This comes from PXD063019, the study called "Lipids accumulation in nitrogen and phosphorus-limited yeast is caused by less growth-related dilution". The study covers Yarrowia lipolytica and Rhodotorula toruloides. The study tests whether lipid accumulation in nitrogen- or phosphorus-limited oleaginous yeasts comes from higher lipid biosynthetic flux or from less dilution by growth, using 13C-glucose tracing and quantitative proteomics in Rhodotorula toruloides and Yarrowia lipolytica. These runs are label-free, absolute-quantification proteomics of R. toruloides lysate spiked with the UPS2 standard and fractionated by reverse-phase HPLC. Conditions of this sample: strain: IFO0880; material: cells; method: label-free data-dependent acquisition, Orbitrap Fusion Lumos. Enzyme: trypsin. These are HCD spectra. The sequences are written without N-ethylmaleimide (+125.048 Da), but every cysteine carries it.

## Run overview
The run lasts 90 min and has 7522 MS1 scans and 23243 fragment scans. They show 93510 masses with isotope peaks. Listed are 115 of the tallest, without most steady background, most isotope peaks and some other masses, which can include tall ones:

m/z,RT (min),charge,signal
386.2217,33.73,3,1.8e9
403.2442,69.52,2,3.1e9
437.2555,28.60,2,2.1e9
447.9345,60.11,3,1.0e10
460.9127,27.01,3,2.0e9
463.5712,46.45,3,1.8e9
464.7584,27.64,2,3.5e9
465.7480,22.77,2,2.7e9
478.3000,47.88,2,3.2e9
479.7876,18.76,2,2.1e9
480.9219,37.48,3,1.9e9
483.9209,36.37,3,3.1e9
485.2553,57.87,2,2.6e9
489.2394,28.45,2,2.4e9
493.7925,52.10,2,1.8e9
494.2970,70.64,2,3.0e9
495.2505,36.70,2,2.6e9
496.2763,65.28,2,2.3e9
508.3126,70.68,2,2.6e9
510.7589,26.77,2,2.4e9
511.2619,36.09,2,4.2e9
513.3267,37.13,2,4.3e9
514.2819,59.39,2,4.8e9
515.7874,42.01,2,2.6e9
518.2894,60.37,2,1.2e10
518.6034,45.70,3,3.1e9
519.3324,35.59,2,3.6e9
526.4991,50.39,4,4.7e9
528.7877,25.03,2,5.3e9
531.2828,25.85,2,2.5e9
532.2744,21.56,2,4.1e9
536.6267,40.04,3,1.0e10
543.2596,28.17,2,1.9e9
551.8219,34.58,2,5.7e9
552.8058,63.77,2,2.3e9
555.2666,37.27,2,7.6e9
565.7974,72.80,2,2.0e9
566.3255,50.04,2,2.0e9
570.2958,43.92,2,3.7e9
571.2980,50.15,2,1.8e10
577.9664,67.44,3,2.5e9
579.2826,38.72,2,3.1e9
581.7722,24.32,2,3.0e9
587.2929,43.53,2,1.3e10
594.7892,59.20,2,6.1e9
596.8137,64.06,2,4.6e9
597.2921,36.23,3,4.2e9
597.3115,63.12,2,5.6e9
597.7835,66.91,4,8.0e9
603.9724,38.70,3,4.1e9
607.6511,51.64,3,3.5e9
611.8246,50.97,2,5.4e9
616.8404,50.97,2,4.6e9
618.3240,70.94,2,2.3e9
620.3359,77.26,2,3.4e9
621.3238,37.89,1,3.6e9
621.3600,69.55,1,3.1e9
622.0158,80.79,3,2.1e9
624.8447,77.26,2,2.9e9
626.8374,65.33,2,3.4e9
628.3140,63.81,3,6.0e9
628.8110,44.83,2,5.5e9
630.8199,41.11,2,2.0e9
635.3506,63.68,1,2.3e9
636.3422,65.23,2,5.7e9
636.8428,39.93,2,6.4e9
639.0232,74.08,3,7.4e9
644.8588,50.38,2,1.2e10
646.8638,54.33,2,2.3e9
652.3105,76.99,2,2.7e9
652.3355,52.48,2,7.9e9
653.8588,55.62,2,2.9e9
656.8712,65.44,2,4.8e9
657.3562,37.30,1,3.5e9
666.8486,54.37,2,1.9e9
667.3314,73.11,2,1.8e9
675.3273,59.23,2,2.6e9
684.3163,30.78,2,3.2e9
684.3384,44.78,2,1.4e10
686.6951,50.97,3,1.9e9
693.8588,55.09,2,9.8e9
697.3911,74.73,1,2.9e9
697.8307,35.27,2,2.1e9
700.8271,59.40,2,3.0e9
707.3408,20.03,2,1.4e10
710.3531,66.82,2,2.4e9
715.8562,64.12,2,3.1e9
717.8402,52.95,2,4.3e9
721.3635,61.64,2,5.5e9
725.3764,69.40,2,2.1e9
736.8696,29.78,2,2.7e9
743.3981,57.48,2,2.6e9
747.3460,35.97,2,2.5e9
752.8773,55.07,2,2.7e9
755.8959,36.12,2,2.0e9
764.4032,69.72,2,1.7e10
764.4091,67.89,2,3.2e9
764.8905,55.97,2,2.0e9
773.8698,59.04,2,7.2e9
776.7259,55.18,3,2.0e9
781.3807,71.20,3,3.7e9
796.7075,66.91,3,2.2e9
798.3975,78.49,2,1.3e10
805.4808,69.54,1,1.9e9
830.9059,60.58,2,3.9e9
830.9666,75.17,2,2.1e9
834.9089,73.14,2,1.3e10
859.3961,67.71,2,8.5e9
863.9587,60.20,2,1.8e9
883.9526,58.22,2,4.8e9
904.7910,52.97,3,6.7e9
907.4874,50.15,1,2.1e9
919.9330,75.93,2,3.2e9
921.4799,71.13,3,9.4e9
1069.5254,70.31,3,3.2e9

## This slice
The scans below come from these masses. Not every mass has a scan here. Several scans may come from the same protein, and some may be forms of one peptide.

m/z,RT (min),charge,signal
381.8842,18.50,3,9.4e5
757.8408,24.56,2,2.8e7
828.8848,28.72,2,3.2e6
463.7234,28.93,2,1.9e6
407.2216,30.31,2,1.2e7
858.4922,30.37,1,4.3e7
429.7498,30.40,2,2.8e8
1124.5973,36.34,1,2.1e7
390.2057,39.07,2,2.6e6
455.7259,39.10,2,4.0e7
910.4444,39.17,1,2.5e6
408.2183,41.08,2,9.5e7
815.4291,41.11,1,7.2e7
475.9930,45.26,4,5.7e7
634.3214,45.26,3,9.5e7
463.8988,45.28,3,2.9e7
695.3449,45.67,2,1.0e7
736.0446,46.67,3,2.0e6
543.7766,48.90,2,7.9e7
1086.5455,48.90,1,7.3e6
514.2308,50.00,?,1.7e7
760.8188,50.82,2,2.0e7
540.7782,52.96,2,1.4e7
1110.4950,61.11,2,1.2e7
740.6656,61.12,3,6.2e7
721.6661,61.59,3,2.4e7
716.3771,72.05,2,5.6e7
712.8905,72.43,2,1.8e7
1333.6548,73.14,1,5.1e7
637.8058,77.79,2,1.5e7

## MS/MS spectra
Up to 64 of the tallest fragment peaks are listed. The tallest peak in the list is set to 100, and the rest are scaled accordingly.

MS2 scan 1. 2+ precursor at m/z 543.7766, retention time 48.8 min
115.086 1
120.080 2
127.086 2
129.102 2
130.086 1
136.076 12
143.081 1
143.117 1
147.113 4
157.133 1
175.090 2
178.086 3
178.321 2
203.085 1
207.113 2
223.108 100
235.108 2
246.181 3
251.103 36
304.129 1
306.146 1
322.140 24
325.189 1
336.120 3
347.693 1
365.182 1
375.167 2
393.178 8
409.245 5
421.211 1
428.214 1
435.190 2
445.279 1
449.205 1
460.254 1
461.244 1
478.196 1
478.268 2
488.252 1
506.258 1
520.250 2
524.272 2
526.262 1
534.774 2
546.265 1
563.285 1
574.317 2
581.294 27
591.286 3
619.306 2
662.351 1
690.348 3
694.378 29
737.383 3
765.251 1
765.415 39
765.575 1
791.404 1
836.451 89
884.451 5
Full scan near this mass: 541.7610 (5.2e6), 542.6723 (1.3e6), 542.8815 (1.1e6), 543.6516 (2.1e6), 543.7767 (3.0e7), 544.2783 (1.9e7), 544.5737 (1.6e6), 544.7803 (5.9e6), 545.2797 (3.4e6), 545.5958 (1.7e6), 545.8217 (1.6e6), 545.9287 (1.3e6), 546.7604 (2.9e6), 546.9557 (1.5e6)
Peak labels: 147.113 y1, 246.181 y2, 409.245 y3, 524.272 y4, 581.294 y5, 694.378 y6, 347.693 y6(2+), 765.415 y7, 836.451 y8, 251.103 b2, 322.140 b3, 393.178 b4, 506.258 b5, 563.285 b6, 129.102 y1-H2O, 130.086 y1-NH3, 304.129 b3-H2O, 375.167 b4-H2O, 488.252 b5-H2O, 223.108 a2, 365.182 a4, 478.268 a5, 534.774 precursor-H2O(2+), 115.086 int AA-CO, 143.081 int AA, 207.113 int YA-CO, 235.108 int YA, 306.146 int YAA, 336.120 int GDY, 435.190 int GDYV, 449.205 int LGDY, 136.076 immonium Y
Top candidate: SYAALGDYVK
Confidence: 99%
Protein: Nucleoporin Nup120/160-domain containing protein (FGENESH: predicted gene_9.395, A0A0K3CJT4)
Probable co-eluting peptide: AMFYEGQLK, 2+, precursor 543.77. Ions: 203.085 b2, 445.279 y4, 574.317 y5, 737.383 y6, 884.451 y7

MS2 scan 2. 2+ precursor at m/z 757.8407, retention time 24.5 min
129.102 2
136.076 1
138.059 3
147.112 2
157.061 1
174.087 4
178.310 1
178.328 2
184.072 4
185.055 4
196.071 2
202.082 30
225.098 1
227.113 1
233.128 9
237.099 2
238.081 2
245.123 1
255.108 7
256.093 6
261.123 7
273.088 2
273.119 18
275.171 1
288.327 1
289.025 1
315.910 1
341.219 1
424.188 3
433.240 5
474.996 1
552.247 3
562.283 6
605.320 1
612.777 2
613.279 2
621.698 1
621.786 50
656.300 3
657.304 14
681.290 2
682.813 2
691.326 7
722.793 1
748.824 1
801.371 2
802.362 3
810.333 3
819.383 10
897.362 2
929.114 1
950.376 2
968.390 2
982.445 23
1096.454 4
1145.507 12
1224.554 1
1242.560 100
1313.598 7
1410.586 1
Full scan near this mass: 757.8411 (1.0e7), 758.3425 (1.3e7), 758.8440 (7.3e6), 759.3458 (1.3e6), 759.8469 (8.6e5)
Peak labels: 147.112 y1, 275.171 y2, 433.240 y4, 562.283 y5, 691.326 y6, 819.383 y7, 982.445 y8, 1145.507 y9, 1242.560 y10, 621.786 y10(2+), 1313.598 y11, 657.304 y11(2+), 202.082 b2, 273.119 b3, 129.102 y1-H2O, 801.371 y7-H2O, 802.362 y7-NH3, 1224.554 y10-H2O, 612.777 y10-H2O(2+), 184.072 b2-H2O, 185.055 b2-NH3, 255.108 b3-H2O, 256.093 b3-NH3, 174.087 a2, 245.123 a3, 233.128 int PY-CO, 261.123 int PY, 424.188 int PYY, 552.247 int PYYQ, 681.290 int PYYQE, 810.333 int PYYQEE, 136.076 immonium Y, 613.279 y10-H2O(2+) isotope
Top candidate: NSAPYYQEESAQK
Confidence: 99%
Protein: BY PROTMAP: gi|472588412|gb|EMS25884.1| guanine deaminase [Rhodosporidium toruloides NP11] gi|647396203|emb|CDR38227.1| RHTO0S03e06282g1_1 [Rhodosporidium toruloides] (FGENESH: predicted gene_1.609, A0A0K3C7E3)

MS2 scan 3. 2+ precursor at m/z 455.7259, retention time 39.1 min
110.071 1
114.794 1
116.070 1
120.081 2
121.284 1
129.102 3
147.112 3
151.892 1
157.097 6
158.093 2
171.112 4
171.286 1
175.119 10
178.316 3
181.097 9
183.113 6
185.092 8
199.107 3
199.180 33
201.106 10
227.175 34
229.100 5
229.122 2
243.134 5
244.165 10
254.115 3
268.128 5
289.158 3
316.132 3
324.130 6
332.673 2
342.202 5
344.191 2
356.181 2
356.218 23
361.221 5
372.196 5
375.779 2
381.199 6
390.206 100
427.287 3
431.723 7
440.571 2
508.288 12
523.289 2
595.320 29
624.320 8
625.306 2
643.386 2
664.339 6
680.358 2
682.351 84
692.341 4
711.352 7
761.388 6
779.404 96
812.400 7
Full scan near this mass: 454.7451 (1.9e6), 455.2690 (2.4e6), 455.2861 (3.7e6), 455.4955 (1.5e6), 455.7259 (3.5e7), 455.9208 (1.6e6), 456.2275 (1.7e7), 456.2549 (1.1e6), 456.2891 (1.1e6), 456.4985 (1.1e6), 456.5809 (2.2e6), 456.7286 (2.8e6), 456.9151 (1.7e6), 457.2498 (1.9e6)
Peak labels: 175.119 y1, 361.221 y3, 508.288 y4, 595.320 y5, 682.351 y6, 779.404 y7, 390.206 y7(2+), 229.100 b2, 316.132 b3, 158.093 y1-NH3, 344.191 y3-NH3, 289.158 y5-H2O(2+), 664.339 y6-H2O, 332.673 y6-H2O(2+), 761.388 y7-H2O, 381.199 y7-H2O(2+), 201.106 a2, 157.097 int PS-CO, 185.092 int PS, 120.081 immonium F
Top candidate: MPSSFSVR
Confidence: 99%
Protein: Nucleoporin Nup120/160-domain containing protein (FGENESH: predicted gene_9.395, A0A0K3CJT4)

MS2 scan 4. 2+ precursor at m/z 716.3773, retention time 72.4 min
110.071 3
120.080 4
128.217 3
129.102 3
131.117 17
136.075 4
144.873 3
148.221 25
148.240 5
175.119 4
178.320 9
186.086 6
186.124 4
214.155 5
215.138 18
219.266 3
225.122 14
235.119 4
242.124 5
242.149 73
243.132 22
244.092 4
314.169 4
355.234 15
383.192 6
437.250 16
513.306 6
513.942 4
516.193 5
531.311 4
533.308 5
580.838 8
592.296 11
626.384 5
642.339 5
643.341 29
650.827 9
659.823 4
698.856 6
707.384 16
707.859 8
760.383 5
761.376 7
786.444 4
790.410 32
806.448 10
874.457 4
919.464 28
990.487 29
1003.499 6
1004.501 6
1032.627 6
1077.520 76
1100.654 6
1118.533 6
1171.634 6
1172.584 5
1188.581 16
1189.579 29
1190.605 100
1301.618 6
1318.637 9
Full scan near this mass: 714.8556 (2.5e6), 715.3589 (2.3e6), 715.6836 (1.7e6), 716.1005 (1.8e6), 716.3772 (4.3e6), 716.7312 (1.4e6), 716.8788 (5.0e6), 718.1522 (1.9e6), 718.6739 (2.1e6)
Peak labels: 175.119 y1, 643.341 y5, 790.410 y6, 990.487 y8, 1077.520 y9, 1190.605 y10, 242.149 b2, 355.234 b3, 513.306 b5, 642.339 b6, 1172.584 y10-H2O, 650.827 y11-H2O(2+), 225.122 b2-NH3, 214.155 a2, 707.859 precursor-NH3(2+), 215.138 int EL-CO, 243.132 int EL, 120.080 immonium F
Top candidate: LQLSAEFPELER
Confidence: 99%
Protein: Nucleoporin Nup120/160-domain containing protein (FGENESH: predicted gene_9.395, A0A0K3CJT4)

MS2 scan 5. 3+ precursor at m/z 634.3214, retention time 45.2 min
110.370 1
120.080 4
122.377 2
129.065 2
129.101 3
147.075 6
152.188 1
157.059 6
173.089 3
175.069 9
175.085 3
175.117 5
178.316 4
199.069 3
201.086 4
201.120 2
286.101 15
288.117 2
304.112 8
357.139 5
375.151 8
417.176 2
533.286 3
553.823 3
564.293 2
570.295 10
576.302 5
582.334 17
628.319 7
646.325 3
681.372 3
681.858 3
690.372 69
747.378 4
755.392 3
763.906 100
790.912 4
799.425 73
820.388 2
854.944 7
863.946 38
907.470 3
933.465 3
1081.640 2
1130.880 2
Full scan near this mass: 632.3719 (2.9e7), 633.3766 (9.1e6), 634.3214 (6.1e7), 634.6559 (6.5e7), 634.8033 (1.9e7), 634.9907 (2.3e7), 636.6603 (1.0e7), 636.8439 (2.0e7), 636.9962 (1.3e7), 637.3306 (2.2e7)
Peak labels: 175.117 y1, 553.823 y9(2+), 582.334 y10(2+), 690.372 y12(2+), 763.906 y13(2+), 799.425 y14(2+), 533.286 y14(3+), 863.946 y15(2+), 576.302 y15(3+), 907.470 y16(2+), 175.069 b2, 304.112 b3, 375.151 b4, 681.372 y12-H2O(2+), 681.858 y12-NH3(2+), 755.392 y13-NH3(2+), 790.912 y14-NH3(2+), 854.944 y15-H2O(2+), 157.059 b2-H2O, 286.101 b3-H2O, 357.139 b4-H2O, 147.075 a2, 628.319 precursor-H2O(3+), 201.086 int EA, 288.117 int SEA, 120.080 immonium F
Top candidate: SSEAFDTGSHVRPLLER
Confidence: 99%
Protein: Proteophosphoglycan ppg4 (FGENESH: predicted gene_6.371, A0A0K3CF56)

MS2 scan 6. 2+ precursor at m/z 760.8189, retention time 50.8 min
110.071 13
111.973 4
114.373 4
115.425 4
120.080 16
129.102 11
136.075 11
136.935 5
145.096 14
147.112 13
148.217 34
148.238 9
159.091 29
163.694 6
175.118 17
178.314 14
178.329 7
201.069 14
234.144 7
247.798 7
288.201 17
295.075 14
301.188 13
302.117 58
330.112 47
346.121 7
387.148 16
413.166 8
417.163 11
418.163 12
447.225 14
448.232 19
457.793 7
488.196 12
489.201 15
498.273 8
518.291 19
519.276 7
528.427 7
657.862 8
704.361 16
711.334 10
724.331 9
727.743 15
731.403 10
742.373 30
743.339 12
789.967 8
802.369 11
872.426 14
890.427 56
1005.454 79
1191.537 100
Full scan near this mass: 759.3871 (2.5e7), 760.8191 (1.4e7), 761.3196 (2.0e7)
Peak labels: 175.118 y1, 288.201 y2, 518.291 y4, 704.361 y6, 890.427 y8, 1005.454 y9, 1191.537 y10, 330.112 b2, 872.426 y8-H2O, 302.117 a2, 488.196 a3, 417.163 int GETE, 159.091 immonium W
Top candidate: TCWDEGGETEIR
Confidence: 99%
Protein: Nucleoporin Nup120/160-domain containing protein (FGENESH: predicted gene_9.395, A0A0K3CJT4)

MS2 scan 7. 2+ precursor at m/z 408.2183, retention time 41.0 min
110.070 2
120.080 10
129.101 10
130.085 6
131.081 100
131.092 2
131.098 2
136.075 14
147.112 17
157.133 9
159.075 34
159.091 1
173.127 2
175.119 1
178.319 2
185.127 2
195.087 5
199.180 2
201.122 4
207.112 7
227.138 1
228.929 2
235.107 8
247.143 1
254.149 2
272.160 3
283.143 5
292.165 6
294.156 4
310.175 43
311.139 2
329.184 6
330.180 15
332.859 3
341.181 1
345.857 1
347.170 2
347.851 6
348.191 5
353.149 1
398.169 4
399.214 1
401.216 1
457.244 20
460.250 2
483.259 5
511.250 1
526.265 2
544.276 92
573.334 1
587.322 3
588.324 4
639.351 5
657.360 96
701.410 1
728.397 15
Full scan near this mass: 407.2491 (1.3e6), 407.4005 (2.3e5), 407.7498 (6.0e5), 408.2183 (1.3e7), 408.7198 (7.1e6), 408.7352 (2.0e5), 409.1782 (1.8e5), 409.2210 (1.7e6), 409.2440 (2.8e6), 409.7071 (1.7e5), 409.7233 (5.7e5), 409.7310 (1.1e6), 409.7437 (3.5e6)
Peak labels: 147.112 y1, 310.175 y2, 457.244 y3, 544.276 y4, 657.360 y5, 329.184 y5(2+), 728.397 y6, 159.075 b2, 272.160 b3, 129.101 y1-H2O, 130.085 y1-NH3, 292.165 y2-H2O, 526.265 y4-H2O, 639.351 y5-H2O, 254.149 b3-H2O, 341.181 b4-H2O, 131.081 a2, 399.214 precursor-H2O(2+), 157.133 int AI-CO, 173.127 int IS-CO, 185.127 int AI, 201.122 int IS, 207.112 int SF-CO, 235.107 int SF, 283.143 int FY-CO, 311.139 int FY, 330.180 int ISF-H2O, 348.191 int ISF, 398.169 int SFY, 511.250 int ISFY, 120.080 immonium F, 136.075 immonium Y
Top candidate: SAISFYK
Confidence: 99%
Protein: RHTO0S09e03114g1_1 (RHTO0S_09e03114g, A0A061BBQ2)

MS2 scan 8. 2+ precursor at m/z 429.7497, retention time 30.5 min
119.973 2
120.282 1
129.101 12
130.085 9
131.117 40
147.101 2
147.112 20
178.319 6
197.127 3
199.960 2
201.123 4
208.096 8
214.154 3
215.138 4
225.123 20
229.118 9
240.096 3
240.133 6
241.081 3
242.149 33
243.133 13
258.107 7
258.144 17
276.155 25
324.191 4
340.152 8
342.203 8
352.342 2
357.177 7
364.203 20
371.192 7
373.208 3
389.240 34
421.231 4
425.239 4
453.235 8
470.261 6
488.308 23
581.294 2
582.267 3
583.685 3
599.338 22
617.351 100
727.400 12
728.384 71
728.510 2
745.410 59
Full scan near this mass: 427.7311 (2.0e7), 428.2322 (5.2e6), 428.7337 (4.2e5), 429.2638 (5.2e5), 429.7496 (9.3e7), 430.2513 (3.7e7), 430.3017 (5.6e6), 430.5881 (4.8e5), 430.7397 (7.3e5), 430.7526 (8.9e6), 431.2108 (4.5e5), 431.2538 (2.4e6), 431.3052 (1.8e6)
Peak labels: 147.112 y1, 276.155 y2, 389.240 y3, 488.308 y4, 617.351 y5, 745.410 y6, 373.208 y6(2+), 242.149 b2, 371.192 b3, 470.261 b4, 129.101 y1-H2O, 130.085 y1-NH3, 258.144 y2-H2O, 599.338 y5-H2O, 727.400 y6-H2O, 728.384 y6-NH3, 364.203 y6-H2O(2+), 225.123 b2-NH3, 453.235 b4-NH3, 214.154 a2, 201.123 int EV-CO, 215.138 int LE-CO, 229.118 int EV, 240.096 int QE-H2O, 243.133 int LE, 258.107 int QE, 324.191 int EVL-H2O, 342.203 int EVL, 357.177 int QEV
Top candidate: LQEVLEK
Confidence: 85%
Competing matches: LQDLLEK (prob. 15%)
Protein: BY PROTMAP: gi|342319693|gb|EGU11640.1| Zinc transporter 1 [Rhodotorula glutinis ATCC 204091] (FGENESH: predicted gene_29.3, A0A0K3CRL3)

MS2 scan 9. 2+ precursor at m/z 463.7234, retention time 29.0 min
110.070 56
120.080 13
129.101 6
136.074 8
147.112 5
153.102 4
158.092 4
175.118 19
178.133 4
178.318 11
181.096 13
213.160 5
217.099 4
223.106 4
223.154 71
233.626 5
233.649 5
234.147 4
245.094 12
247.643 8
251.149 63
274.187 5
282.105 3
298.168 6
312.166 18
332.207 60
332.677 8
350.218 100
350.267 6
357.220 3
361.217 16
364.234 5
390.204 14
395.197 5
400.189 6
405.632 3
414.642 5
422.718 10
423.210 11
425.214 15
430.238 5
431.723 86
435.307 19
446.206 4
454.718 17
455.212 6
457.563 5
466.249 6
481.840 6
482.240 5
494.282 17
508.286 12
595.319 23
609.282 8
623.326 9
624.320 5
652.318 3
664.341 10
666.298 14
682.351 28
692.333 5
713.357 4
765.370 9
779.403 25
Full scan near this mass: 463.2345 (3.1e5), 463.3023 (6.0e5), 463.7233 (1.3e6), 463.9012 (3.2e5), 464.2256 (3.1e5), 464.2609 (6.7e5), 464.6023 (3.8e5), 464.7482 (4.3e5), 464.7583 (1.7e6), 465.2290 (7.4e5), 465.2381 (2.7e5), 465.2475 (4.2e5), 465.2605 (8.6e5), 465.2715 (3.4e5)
Relative to scan 3, this peptide measures about 16.00 Da heavier. Shared peaks include scan 3's y1, y3, y4, y5, y6, y7 and y7(2+). Shifted by that mass: that scan's b2 to 245.094.
Peak labels: 175.118 y1, 274.187 y2, 361.217 y3, 508.286 y4, 595.319 y5, 682.351 y6, 779.403 y7, 390.204 y7(2+), 245.094 b2, 158.092 y1-NH3, 664.341 y6-H2O, 332.677 y6-H2O(2+), 181.096 b2-CH4SO, 217.099 a2, 431.723 precursor-CH4SO(2+), 454.718 precursor-H2O(2+), 455.212 precursor-NH3(2+), 120.080 immonium F
Top candidate: M(ox)PSSFSVR
Confidence: 99%
Protein: Nucleoporin Nup120/160-domain containing protein (FGENESH: predicted gene_9.395, A0A0K3CJT4)

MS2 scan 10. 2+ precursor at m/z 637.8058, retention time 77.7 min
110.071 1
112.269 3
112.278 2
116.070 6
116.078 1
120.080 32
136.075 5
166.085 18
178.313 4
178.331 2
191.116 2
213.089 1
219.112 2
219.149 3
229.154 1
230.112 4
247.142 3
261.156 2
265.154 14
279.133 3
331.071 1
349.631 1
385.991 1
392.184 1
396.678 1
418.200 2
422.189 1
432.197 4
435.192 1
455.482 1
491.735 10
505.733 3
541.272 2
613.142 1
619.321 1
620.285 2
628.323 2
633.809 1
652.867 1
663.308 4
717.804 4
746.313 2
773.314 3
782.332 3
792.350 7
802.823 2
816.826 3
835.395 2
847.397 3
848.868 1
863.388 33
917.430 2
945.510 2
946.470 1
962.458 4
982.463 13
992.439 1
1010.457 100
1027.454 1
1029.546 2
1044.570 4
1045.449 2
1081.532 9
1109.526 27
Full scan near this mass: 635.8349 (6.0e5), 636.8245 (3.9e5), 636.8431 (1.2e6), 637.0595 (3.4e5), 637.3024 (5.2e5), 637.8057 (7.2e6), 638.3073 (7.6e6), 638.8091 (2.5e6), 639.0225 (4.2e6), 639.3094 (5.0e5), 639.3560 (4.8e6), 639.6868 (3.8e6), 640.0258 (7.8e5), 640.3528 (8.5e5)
Peak labels: 166.085 y1, 265.154 y2, 663.308 b5, 792.350 b6, 396.678 b6(2+), 863.388 b7, 432.197 b7(2+), 1010.457 b8, 505.733 b8(2+), 1109.526 b9, 247.142 y2-H2O, 992.439 b8-H2O, 835.395 a7, 982.463 a8, 1081.532 a9, 191.116 int AF-CO, 219.112 int AF, 120.080 immonium F, 136.075 immonium Y
Top candidate: YDRLDEAFVF
Confidence: 99%
Protein: Nucleoporin Nup120/160-domain containing protein (FGENESH: predicted gene_9.395, A0A0K3CJT4)

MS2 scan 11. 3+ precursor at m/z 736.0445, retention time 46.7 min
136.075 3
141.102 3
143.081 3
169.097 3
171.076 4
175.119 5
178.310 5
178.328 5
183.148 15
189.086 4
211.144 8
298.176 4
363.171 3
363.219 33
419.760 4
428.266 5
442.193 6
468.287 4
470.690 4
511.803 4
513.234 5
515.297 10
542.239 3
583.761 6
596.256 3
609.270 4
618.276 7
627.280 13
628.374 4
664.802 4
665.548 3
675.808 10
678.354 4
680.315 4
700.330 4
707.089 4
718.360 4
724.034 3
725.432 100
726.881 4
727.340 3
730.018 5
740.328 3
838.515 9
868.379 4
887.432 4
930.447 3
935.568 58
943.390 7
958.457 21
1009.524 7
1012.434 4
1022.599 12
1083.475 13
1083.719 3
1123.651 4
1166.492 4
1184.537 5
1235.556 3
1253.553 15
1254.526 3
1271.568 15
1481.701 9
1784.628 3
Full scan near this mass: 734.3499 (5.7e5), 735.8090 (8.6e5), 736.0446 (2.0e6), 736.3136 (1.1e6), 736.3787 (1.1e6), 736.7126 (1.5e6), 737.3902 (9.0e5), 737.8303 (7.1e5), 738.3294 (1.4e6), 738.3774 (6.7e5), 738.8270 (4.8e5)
Peak labels: 175.119 y1, 428.266 y4, 515.297 y5, 628.374 y6, 725.432 y7, 363.219 y7(2+), 838.515 y8, 419.760 y8(2+), 935.568 y9, 468.287 y9(2+), 1022.599 y10, 511.803 y10(2+), 1123.651 y11, 1009.524 y22(2+), 189.086 b2, 740.328 b9, 868.379 b10, 1012.434 b12, 1083.475 b13, 542.239 b13(2+), 1184.537 b14, 1271.568 b15, 1481.701 b17, 171.076 b2-H2O, 583.761 b14-H2O(2+), 1253.553 b15-H2O, 1254.526 b15-NH3, 627.280 b15-H2O(2+), 675.808 b16-H2O(2+), 958.457 b22-NH3(2+), 183.148 int PL-CO, 211.144 int PL, 298.176 int SPL
Top candidate: STSGAGAHAQSGATSPLPISPGVR
Confidence: 99%
Protein: Autophagy-related protein 13 (FGENESH: predicted gene_6.489, A0A0K3CKG5)

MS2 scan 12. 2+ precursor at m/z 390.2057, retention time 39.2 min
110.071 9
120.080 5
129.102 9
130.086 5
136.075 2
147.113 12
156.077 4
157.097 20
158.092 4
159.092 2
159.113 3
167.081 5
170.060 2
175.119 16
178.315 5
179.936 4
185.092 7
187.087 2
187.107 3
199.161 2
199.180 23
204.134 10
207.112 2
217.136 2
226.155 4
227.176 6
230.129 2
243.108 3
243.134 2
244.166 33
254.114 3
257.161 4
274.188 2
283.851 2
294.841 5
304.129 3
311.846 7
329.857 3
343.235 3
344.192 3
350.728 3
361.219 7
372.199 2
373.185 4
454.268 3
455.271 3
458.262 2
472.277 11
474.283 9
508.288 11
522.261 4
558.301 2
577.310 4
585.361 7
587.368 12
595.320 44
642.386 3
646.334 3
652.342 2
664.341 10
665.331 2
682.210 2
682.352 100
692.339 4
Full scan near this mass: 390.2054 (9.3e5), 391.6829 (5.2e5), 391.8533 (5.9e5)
Against scan 3, this peptide measures about 131.04 Da lighter. The two peak together, so the shorter may have broken off the longer in the ion source. Shared peaks include scan 3's y1, y3, y4, y5 and y6. Shifted by that mass: scan 3's b3 to 185.092 (b2 here).
Peak labels: 175.119 y1, 274.188 y2, 361.219 y3, 508.288 y4, 595.320 y5, 682.352 y6, 185.092 b2, 158.092 y1-NH3, 257.161 y2-NH3, 344.192 y3-NH3, 577.310 y5-H2O, 664.341 y6-H2O, 665.331 y6-NH3, 167.081 b2-H2O, 254.114 b3-H2O, 157.097 a2, 159.113 int SV-CO, 187.107 int SV, 120.080 immonium F
Top candidate: PSSFSVR
Confidence: 99%
Protein: Nucleoporin Nup120/160-domain containing protein (FGENESH: predicted gene_9.395, A0A0K3CJT4)

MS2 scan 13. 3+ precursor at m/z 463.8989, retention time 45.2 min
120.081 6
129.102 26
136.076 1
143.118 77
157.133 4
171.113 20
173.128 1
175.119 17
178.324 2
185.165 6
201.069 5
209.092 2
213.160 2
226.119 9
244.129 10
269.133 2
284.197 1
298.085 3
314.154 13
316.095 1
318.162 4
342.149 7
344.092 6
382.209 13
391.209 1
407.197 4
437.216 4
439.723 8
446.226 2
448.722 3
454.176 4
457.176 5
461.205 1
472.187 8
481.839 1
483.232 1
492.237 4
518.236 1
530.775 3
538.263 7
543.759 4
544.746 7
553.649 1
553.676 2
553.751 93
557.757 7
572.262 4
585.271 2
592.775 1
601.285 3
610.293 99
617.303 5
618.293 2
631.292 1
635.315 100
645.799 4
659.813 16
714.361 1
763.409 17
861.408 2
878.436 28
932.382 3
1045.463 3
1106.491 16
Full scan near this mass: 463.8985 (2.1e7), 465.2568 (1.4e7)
Peak labels: 175.119 y1, 437.216 y3, 538.263 y4, 635.315 y5, 318.162 y5(2+), 763.409 y6, 382.209 y6(2+), 878.436 y7, 439.723 y7(2+), 1106.491 y8, 553.751 y8(2+), 610.293 y9(2+), 407.197 y9(3+), 171.113 b2, 284.197 b3, 617.303 y5-H2O, 618.293 y5-NH3, 861.408 y7-NH3, 544.746 y8-H2O(2+), 601.285 y9-H2O(2+), 143.118 a2, 185.165 int VI-CO, 213.160 int VI, 244.129 int DK, 314.154 int IC-CO, 316.095 int CD-CO, 342.149 int IC, 344.092 int CD, 457.176 int ICD, 461.205 int PTFD, 472.187 int CDK, 585.271 int ICDK, 120.081 immonium F
Top candidate: AVICDKPTFDR
Confidence: 99%
Protein: 40S ribosomal protein S25 (FGENESH: predicted gene_6.471, A0A0K3CFF0)

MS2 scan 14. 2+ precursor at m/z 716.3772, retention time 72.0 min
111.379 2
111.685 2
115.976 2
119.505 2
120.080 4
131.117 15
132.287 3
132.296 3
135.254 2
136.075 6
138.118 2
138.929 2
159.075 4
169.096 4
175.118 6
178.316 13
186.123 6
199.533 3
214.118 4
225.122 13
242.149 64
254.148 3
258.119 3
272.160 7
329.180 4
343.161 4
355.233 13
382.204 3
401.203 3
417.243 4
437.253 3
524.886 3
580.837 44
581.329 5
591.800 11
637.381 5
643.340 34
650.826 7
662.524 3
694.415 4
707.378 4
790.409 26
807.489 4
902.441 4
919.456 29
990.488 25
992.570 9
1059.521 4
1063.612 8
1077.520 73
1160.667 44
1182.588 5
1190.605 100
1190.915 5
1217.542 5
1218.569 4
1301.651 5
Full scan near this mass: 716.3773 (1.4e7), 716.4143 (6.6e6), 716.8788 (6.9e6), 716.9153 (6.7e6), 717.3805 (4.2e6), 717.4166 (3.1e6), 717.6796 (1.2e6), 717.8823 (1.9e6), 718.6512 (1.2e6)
Same precursor as scan 4 and at about the same time. The peaks in common include scan 4's b2, b3, y1, y5, y6, y8, y9 and y10.
Peak labels: 175.118 y1, 417.243 y3, 643.340 y5, 790.409 y6, 919.456 y7, 990.488 y8, 1077.520 y9, 1190.605 y10, 242.149 b2, 355.233 b3, 650.826 y11-H2O(2+), 225.122 b2-NH3, 707.378 precursor-H2O(2+), 159.075 int SA, 254.148 int LSA-H2O, 272.160 int LSA, 329.180 int QLS, 401.203 int LSAE, 120.080 immonium F
Top candidate: LQLSAEFPELER
Confidence: 99%
Protein: Nucleoporin Nup120/160-domain containing protein (FGENESH: predicted gene_9.395, A0A0K3CJT4)

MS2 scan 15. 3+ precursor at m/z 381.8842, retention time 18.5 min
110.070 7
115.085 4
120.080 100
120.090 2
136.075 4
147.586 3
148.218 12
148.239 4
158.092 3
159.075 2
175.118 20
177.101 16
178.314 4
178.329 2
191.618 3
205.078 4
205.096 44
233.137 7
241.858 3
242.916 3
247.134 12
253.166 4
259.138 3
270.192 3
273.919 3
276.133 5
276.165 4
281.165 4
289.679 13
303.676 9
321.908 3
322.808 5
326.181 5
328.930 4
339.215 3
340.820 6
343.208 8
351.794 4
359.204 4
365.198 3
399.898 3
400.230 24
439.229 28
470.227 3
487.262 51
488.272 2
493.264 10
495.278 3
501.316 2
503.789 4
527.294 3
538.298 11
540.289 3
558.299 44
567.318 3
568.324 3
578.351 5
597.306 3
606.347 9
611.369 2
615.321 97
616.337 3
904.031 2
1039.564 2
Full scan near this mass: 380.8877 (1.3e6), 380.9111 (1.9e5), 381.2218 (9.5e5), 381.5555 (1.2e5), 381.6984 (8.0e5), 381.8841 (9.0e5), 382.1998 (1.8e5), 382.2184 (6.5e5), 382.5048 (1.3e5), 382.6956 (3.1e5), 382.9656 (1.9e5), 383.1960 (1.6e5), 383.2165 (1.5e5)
Peak labels: 175.118 y1, 276.165 y2, 439.229 y3, 538.298 y4, 503.789 y8(2+), 147.586 b2(2+), 365.198 b3, 493.264 b4, 247.134 b4(2+), 606.347 b5, 303.676 b5(2+), 158.092 y1-NH3, 259.138 y2-NH3, 495.278 y8-NH3(2+), 578.351 a5, 110.070 immonium H, 136.075 immonium Y
Top candidate: HRAQLVYTR
Confidence: 99%
Protein: 40S ribosomal protein S25 (FGENESH: predicted gene_6.471, A0A0K3CFF0)
Probable co-eluting peptide: FGASGPAR, 2+, precursor 381.70. Ions: 205.096 b2, 276.133 b3, 343.208 y3, 400.230 y4, 487.262 y5, 558.299 y6, 615.321 y7

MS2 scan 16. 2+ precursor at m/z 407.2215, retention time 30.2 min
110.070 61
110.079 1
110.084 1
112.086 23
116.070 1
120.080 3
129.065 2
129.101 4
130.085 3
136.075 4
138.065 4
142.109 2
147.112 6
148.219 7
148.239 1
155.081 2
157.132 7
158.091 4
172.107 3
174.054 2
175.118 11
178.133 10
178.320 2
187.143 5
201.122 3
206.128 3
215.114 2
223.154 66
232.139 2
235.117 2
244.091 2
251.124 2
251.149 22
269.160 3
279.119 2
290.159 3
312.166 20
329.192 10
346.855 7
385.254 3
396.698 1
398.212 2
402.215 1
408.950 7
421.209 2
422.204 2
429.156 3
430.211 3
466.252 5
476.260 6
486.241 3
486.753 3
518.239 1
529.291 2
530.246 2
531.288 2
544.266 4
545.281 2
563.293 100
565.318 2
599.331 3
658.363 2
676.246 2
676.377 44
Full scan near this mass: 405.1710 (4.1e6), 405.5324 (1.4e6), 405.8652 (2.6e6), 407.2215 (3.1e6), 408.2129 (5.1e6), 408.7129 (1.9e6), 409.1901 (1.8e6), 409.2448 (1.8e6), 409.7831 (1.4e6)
Peak labels: 175.118 y1, 232.139 y2, 329.192 y3, 476.260 y4, 563.293 y5, 676.377 y6, 251.149 b2, 158.091 y1-NH3, 215.114 y2-NH3, 312.166 y3-NH3, 545.281 y5-H2O, 658.363 y6-H2O, 223.154 a2, 398.212 precursor-H2O(2+), 155.081 int PG, 201.122 int IS, 110.070 immonium H, 112.086 immonium R-NH3, 120.080 immonium F
Top candidate: HISFPGR
Confidence: 99%
Protein: Nucleoporin Nup120/160-domain containing protein (FGENESH: predicted gene_9.395, A0A0K3CJT4)

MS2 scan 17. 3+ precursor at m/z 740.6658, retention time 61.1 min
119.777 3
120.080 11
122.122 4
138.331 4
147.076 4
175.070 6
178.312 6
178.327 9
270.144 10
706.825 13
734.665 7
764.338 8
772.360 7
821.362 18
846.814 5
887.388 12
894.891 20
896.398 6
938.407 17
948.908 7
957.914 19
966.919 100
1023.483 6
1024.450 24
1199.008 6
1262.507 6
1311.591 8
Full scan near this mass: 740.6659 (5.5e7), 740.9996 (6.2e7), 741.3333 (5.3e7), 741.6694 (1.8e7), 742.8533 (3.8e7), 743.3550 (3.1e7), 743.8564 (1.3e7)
Peak labels: 772.360 y6, 887.388 y7, 1024.450 y8, 1311.591 y11, 706.825 y12(2+), 764.338 y13(2+), 821.362 y14(2+), 894.891 y15(2+), 938.407 y16(2+), 966.919 y17(2+), 175.070 b2, 957.914 y17-H2O(2+), 270.144 b3-H2O, 147.076 a2, 734.665 precursor-H2O(3+), 120.080 immonium F
Top candidate: SSIGSFNDTSSIHDSEFSFR
Confidence: 99%
Protein: Proteophosphoglycan ppg4 (FGENESH: predicted gene_6.371, A0A0K3CF56)

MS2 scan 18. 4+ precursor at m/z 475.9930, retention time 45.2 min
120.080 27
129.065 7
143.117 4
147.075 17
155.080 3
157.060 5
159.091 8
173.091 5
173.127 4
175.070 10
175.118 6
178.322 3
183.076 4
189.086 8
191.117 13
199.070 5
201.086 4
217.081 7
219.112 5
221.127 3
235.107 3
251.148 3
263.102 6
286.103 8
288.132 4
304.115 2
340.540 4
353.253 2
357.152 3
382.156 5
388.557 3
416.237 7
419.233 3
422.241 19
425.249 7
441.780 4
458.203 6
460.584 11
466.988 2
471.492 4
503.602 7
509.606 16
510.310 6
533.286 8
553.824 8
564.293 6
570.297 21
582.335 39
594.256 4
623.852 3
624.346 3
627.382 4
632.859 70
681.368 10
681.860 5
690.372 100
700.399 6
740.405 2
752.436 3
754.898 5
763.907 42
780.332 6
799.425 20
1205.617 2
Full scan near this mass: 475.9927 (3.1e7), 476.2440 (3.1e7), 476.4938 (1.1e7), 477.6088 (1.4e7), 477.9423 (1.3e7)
The same neutral mass as scan 5, in a different charge state and at about the same time. Shared peaks include that scan's b3, y1, y9(2+), y10(2+), y12(2+), y13(2+), y14(2+) and y14(3+).
Peak labels: 175.118 y1, 627.382 y5, 441.780 y7(2+), 510.310 y8(2+), 340.540 y8(3+), 553.824 y9(2+), 582.335 y10(2+), 388.557 y10(3+), 632.859 y11(2+), 422.241 y11(3+), 690.372 y12(2+), 460.584 y12(3+), 763.907 y13(2+), 509.606 y13(3+), 799.425 y14(2+), 533.286 y14(3+), 175.070 b2, 304.115 b3, 623.852 y11-H2O(2+), 624.346 y11-NH3(2+), 681.368 y12-H2O(2+), 681.860 y12-NH3(2+), 754.898 y13-H2O(2+), 157.060 b2-H2O, 286.103 b3-H2O, 147.075 a2, 471.492 precursor-H2O(4+), 173.091 int EA-CO, 183.076 int EA-H2O, 189.086 int SE-CO, 191.117 int AF-CO, 199.070 int SE-H2O, 201.086 int EA, 217.081 int SE, 219.112 int AF, 235.107 int FD-CO, 263.102 int FD, 120.080 immonium F
Top candidate: SSEAFDTGSHVRPLLER
Confidence: 99%
Protein: Proteophosphoglycan ppg4 (FGENESH: predicted gene_6.371, A0A0K3CF56)

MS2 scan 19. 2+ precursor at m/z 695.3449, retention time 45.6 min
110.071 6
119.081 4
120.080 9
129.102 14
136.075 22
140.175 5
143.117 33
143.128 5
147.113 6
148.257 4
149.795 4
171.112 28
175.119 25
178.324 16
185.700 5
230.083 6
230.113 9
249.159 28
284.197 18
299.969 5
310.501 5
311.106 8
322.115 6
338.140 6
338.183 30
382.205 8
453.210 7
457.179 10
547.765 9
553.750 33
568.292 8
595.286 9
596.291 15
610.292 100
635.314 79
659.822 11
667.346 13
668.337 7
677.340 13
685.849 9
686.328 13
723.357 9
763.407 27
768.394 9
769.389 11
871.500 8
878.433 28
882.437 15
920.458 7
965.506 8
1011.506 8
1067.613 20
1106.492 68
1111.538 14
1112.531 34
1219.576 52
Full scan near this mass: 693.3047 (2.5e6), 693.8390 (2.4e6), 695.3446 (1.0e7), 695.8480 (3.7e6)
The same neutral mass as scan 13, in a different charge state and at about the same time. Shared peaks include scan 13's y1, y5, y6, y6(2+), y7, y8, y8(2+) and y9(2+).
Peak labels: 175.119 y1, 635.314 y5, 763.407 y6, 382.205 y6(2+), 878.433 y7, 1106.492 y8, 553.750 y8(2+), 1219.576 y9, 610.292 y9(2+), 659.822 y10(2+), 171.112 b2, 284.197 b3, 143.117 a2, 120.080 immonium F
Top candidate: AVICDKPTFDR
Confidence: 99%
Protein: 40S ribosomal protein S25 (FGENESH: predicted gene_6.471, A0A0K3CFF0)

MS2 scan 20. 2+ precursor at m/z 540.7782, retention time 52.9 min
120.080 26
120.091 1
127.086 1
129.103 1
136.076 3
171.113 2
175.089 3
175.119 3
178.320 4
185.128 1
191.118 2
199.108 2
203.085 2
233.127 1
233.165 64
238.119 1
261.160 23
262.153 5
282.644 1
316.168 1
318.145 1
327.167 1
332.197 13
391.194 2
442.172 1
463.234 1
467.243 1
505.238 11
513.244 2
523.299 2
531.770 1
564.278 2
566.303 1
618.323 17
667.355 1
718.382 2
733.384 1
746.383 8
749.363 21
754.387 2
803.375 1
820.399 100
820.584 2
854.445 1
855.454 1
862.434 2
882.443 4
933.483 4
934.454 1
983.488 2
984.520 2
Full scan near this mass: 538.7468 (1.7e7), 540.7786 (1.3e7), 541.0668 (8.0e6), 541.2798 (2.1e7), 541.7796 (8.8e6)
Peak labels: 175.119 y1, 262.153 y2, 391.194 y3, 505.238 y4, 618.323 y5, 749.363 y6, 820.399 y7, 933.483 y8, 467.243 y8(2+), 261.160 b2, 332.197 b3, 463.234 b4, 803.375 y7-NH3, 233.165 a2, 531.770 precursor-H2O(2+), 175.089 int AM-CO, 185.128 int IA, 203.085 int AM, 316.168 int IAM, 120.080 immonium F
Top candidate: FIAMLNESR
Confidence: 99%
Protein: Nucleoporin Nup120/160-domain containing protein (FGENESH: predicted gene_9.395, A0A0K3CJT4)

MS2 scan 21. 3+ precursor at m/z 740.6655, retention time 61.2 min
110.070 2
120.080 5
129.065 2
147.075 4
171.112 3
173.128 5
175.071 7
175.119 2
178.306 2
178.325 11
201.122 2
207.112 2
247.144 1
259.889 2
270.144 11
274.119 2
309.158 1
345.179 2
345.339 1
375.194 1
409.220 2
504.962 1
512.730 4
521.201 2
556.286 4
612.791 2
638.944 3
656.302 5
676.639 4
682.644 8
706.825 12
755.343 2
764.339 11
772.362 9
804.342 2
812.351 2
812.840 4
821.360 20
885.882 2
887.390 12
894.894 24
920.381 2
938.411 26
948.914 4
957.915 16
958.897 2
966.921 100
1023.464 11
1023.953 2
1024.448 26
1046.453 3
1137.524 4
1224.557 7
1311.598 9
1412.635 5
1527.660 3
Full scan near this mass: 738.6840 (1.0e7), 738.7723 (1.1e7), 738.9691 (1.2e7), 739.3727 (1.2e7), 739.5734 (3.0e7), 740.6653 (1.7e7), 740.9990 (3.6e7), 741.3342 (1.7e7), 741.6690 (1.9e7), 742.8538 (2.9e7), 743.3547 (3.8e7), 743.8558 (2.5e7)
The same precursor as scan 17 and at about the same time. The peaks in common include that scan's y8, y11, y12(2+), y13(2+), y14(2+), y15(2+), y16(2+) and y17(2+).
Peak labels: 175.119 y1, 409.220 y3, 556.286 y4, 772.362 y6, 887.390 y7, 1024.448 y8, 512.730 y8(2+), 1137.524 y9, 1224.557 y10, 612.791 y10(2+), 1311.598 y11, 656.302 y11(2+), 1412.635 y12, 706.825 y12(2+), 1527.660 y13, 764.339 y13(2+), 821.360 y14(2+), 894.894 y15(2+), 938.411 y16(2+), 966.921 y17(2+), 1023.464 y18(2+), 682.644 y18(3+), 175.071 b2, 345.179 b4, 755.343 y6-NH3, 812.351 y14-H2O(2+), 812.840 y14-NH3(2+), 885.882 y15-H2O(2+), 957.915 y17-H2O(2+), 270.144 b3-H2O, 147.075 a2, 171.112 int IG, 173.128 int SI-CO, 201.122 int SI, 110.070 immonium H, 120.080 immonium F
Top candidate: SSIGSFNDTSSIHDSEFSFR
Confidence: 99%
Protein: Proteophosphoglycan ppg4 (FGENESH: predicted gene_6.371, A0A0K3CF56)

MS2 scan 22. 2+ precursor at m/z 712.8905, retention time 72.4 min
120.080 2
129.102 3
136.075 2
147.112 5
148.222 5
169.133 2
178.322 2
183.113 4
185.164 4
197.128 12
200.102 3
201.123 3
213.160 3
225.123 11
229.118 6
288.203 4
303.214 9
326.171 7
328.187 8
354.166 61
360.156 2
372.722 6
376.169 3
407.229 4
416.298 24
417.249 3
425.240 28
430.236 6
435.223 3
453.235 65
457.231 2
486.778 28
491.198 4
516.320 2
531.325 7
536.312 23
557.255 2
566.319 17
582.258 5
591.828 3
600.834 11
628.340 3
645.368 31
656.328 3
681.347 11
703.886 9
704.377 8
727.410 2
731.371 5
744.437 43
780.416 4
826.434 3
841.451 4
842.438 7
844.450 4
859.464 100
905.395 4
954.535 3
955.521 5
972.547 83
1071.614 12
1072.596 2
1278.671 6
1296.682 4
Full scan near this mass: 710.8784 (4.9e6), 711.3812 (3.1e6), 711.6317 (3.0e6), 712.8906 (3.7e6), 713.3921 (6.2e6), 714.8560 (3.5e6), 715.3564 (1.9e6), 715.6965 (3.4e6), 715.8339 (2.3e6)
Peak labels: 147.112 y1, 303.214 y2, 416.298 y3, 531.325 y4, 645.368 y5, 744.437 y6, 372.722 y6(2+), 859.464 y7, 430.236 y7(2+), 972.547 y8, 486.778 y8(2+), 1071.614 y9, 536.312 y9(2+), 600.834 y10(2+), 225.123 b2, 354.166 b3, 453.235 b4, 566.319 b5, 681.347 b6, 780.416 b7, 1278.671 b11, 129.102 y1-H2O, 628.340 y5-NH3, 727.410 y6-NH3, 841.451 y7-H2O, 842.438 y7-NH3, 954.535 y8-H2O, 955.521 y8-NH3, 591.828 y10-H2O(2+), 435.223 b4-H2O, 197.128 a2, 326.171 a3, 425.240 a4, 703.886 precursor-H2O(2+), 704.377 precursor-NH3(2+), 185.164 int VL-CO, 201.123 int EV-CO, 213.160 int VL, 229.118 int EV, 328.187 int VLD, 457.231 int EVLD
Top candidate: (pyro)-QLEVLDVNDIRK
Confidence: 99%
Protein: Nucleoporin Nup120/160-domain containing protein (FGENESH: predicted gene_9.395, A0A0K3CJT4)

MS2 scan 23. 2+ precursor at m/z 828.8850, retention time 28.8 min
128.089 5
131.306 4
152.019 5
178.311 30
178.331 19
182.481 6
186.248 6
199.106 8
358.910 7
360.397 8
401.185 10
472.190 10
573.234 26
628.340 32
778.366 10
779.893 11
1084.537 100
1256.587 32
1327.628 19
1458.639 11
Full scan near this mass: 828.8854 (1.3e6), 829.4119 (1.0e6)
Peak labels: 628.340 y6, 1084.537 y11, 1256.587 y13, 1327.628 y14, 778.366 y16(2+), 199.106 b2, 401.185 b4, 573.234 b6, 472.190 int PMAGD
Top candidate: TPMAGDPSSNAPPSATR
Confidence: 90%
Protein: FGENESH: predicted gene_1.738 protein (FGENESH: predicted gene_1.738, A0A0K3C8E4)

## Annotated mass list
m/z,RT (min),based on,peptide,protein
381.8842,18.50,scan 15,HRAQLVYTR,40S ribosomal protein S25 (A0A0K3CFF0)
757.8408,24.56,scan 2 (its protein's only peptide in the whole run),NSAPYYQEESAQK,BY PROTMAP: gi|472588412|gb|EMS25884.1| guanine deaminase [Rhodosporidium toruloides NP11] gi|647396203|emb|CDR38227.1| RHTO0S03e06282g1_1 [Rhodosporidium toruloides] (A0A0K3C7E3) (rests on one peptide)
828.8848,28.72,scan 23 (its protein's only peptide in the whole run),TPMAGDPSSNAPPSATR,FGENESH: predicted gene_1.738 protein (A0A0K3C8E4) (rests on one peptide)
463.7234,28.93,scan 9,M(ox)PSSFSVR,Nucleoporin Nup120/160-domain containing protein (A0A0K3CJT4)
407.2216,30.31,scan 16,HISFPGR,Nucleoporin Nup120/160-domain containing protein (A0A0K3CJT4)
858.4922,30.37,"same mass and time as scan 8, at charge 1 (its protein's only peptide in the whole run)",LQEVLEK,BY PROTMAP: gi|342319693|gb|EGU11640.1| Zinc transporter 1 [Rhodotorula glutinis ATCC 204091] (A0A0K3CRL3) (rests on one peptide)
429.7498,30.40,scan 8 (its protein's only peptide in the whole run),LQEVLEK,BY PROTMAP: gi|342319693|gb|EGU11640.1| Zinc transporter 1 [Rhodotorula glutinis ATCC 204091] (A0A0K3CRL3) (rests on one peptide)
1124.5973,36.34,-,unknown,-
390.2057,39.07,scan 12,PSSFSVR,Nucleoporin Nup120/160-domain containing protein (A0A0K3CJT4)
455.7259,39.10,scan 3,MPSSFSVR,Nucleoporin Nup120/160-domain containing protein (A0A0K3CJT4)
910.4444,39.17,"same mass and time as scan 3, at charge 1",MPSSFSVR,Nucleoporin Nup120/160-domain containing protein (A0A0K3CJT4)
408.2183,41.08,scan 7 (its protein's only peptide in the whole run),SAISFYK,RHTO0S09e03114g1_1 (A0A061BBQ2) (rests on one peptide)
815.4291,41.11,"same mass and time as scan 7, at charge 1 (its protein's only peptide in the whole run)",SAISFYK,RHTO0S09e03114g1_1 (A0A061BBQ2) (rests on one peptide)
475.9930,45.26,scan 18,SSEAFDTGSHVRPLLER,Proteophosphoglycan ppg4 (A0A0K3CF56)
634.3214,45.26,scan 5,SSEAFDTGSHVRPLLER,Proteophosphoglycan ppg4 (A0A0K3CF56)
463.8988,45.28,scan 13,AVICDKPTFDR,40S ribosomal protein S25 (A0A0K3CFF0)
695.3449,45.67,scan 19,AVICDKPTFDR,40S ribosomal protein S25 (A0A0K3CFF0)
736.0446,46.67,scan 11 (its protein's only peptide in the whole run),STSGAGAHAQSGATSPLPISPGVR,Autophagy-related protein 13 (A0A0K3CKG5) (rests on one peptide)
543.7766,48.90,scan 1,SYAALGDYVK,Nucleoporin Nup120/160-domain containing protein (A0A0K3CJT4)
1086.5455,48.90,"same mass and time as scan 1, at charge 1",SYAALGDYVK,Nucleoporin Nup120/160-domain containing protein (A0A0K3CJT4)
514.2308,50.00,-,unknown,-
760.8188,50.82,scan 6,TCWDEGGETEIR,Nucleoporin Nup120/160-domain containing protein (A0A0K3CJT4)
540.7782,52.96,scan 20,FIAMLNESR,Nucleoporin Nup120/160-domain containing protein (A0A0K3CJT4)
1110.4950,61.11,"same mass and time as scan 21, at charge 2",SSIGSFNDTSSIHDSEFSFR,Proteophosphoglycan ppg4 (A0A0K3CF56)
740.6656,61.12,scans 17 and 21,SSIGSFNDTSSIHDSEFSFR,Proteophosphoglycan ppg4 (A0A0K3CF56)
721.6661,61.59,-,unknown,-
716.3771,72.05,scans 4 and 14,LQLSAEFPELER,Nucleoporin Nup120/160-domain containing protein (A0A0K3CJT4)
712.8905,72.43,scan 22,(pyro)-QLEVLDVNDIRK,Nucleoporin Nup120/160-domain containing protein (A0A0K3CJT4)
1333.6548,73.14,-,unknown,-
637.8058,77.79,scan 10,YDRLDEAFVF,Nucleoporin Nup120/160-domain containing protein (A0A0K3CJT4)

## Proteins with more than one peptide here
- Scans 1, 3, 4, 6, 9, 10, 12, 14, 16, 20 and 22: 9 peptides of Nucleoporin Nup120/160-domain containing protein (FGENESH: predicted gene_9.395, A0A0K3CJT4). These scans cover residues 296-303, 500-511, 567-573, 651-659, 1157-1166, 1332-1343, 1352-1363 and 1500-1509 of its 1580 residues.
- Scans 5, 17, 18 and 21: 2 peptides of Proteophosphoglycan ppg4 (FGENESH: predicted gene_6.371, A0A0K3CF56). These scans cover residues 176-195 and 534-550 of its 832 residues.
- Scans 13, 15 and 19: 2 peptides of 40S ribosomal protein S25 (FGENESH: predicted gene_6.471, A0A0K3CFF0). These scans cover residues 76-86 and 132-140 of its 145 residues.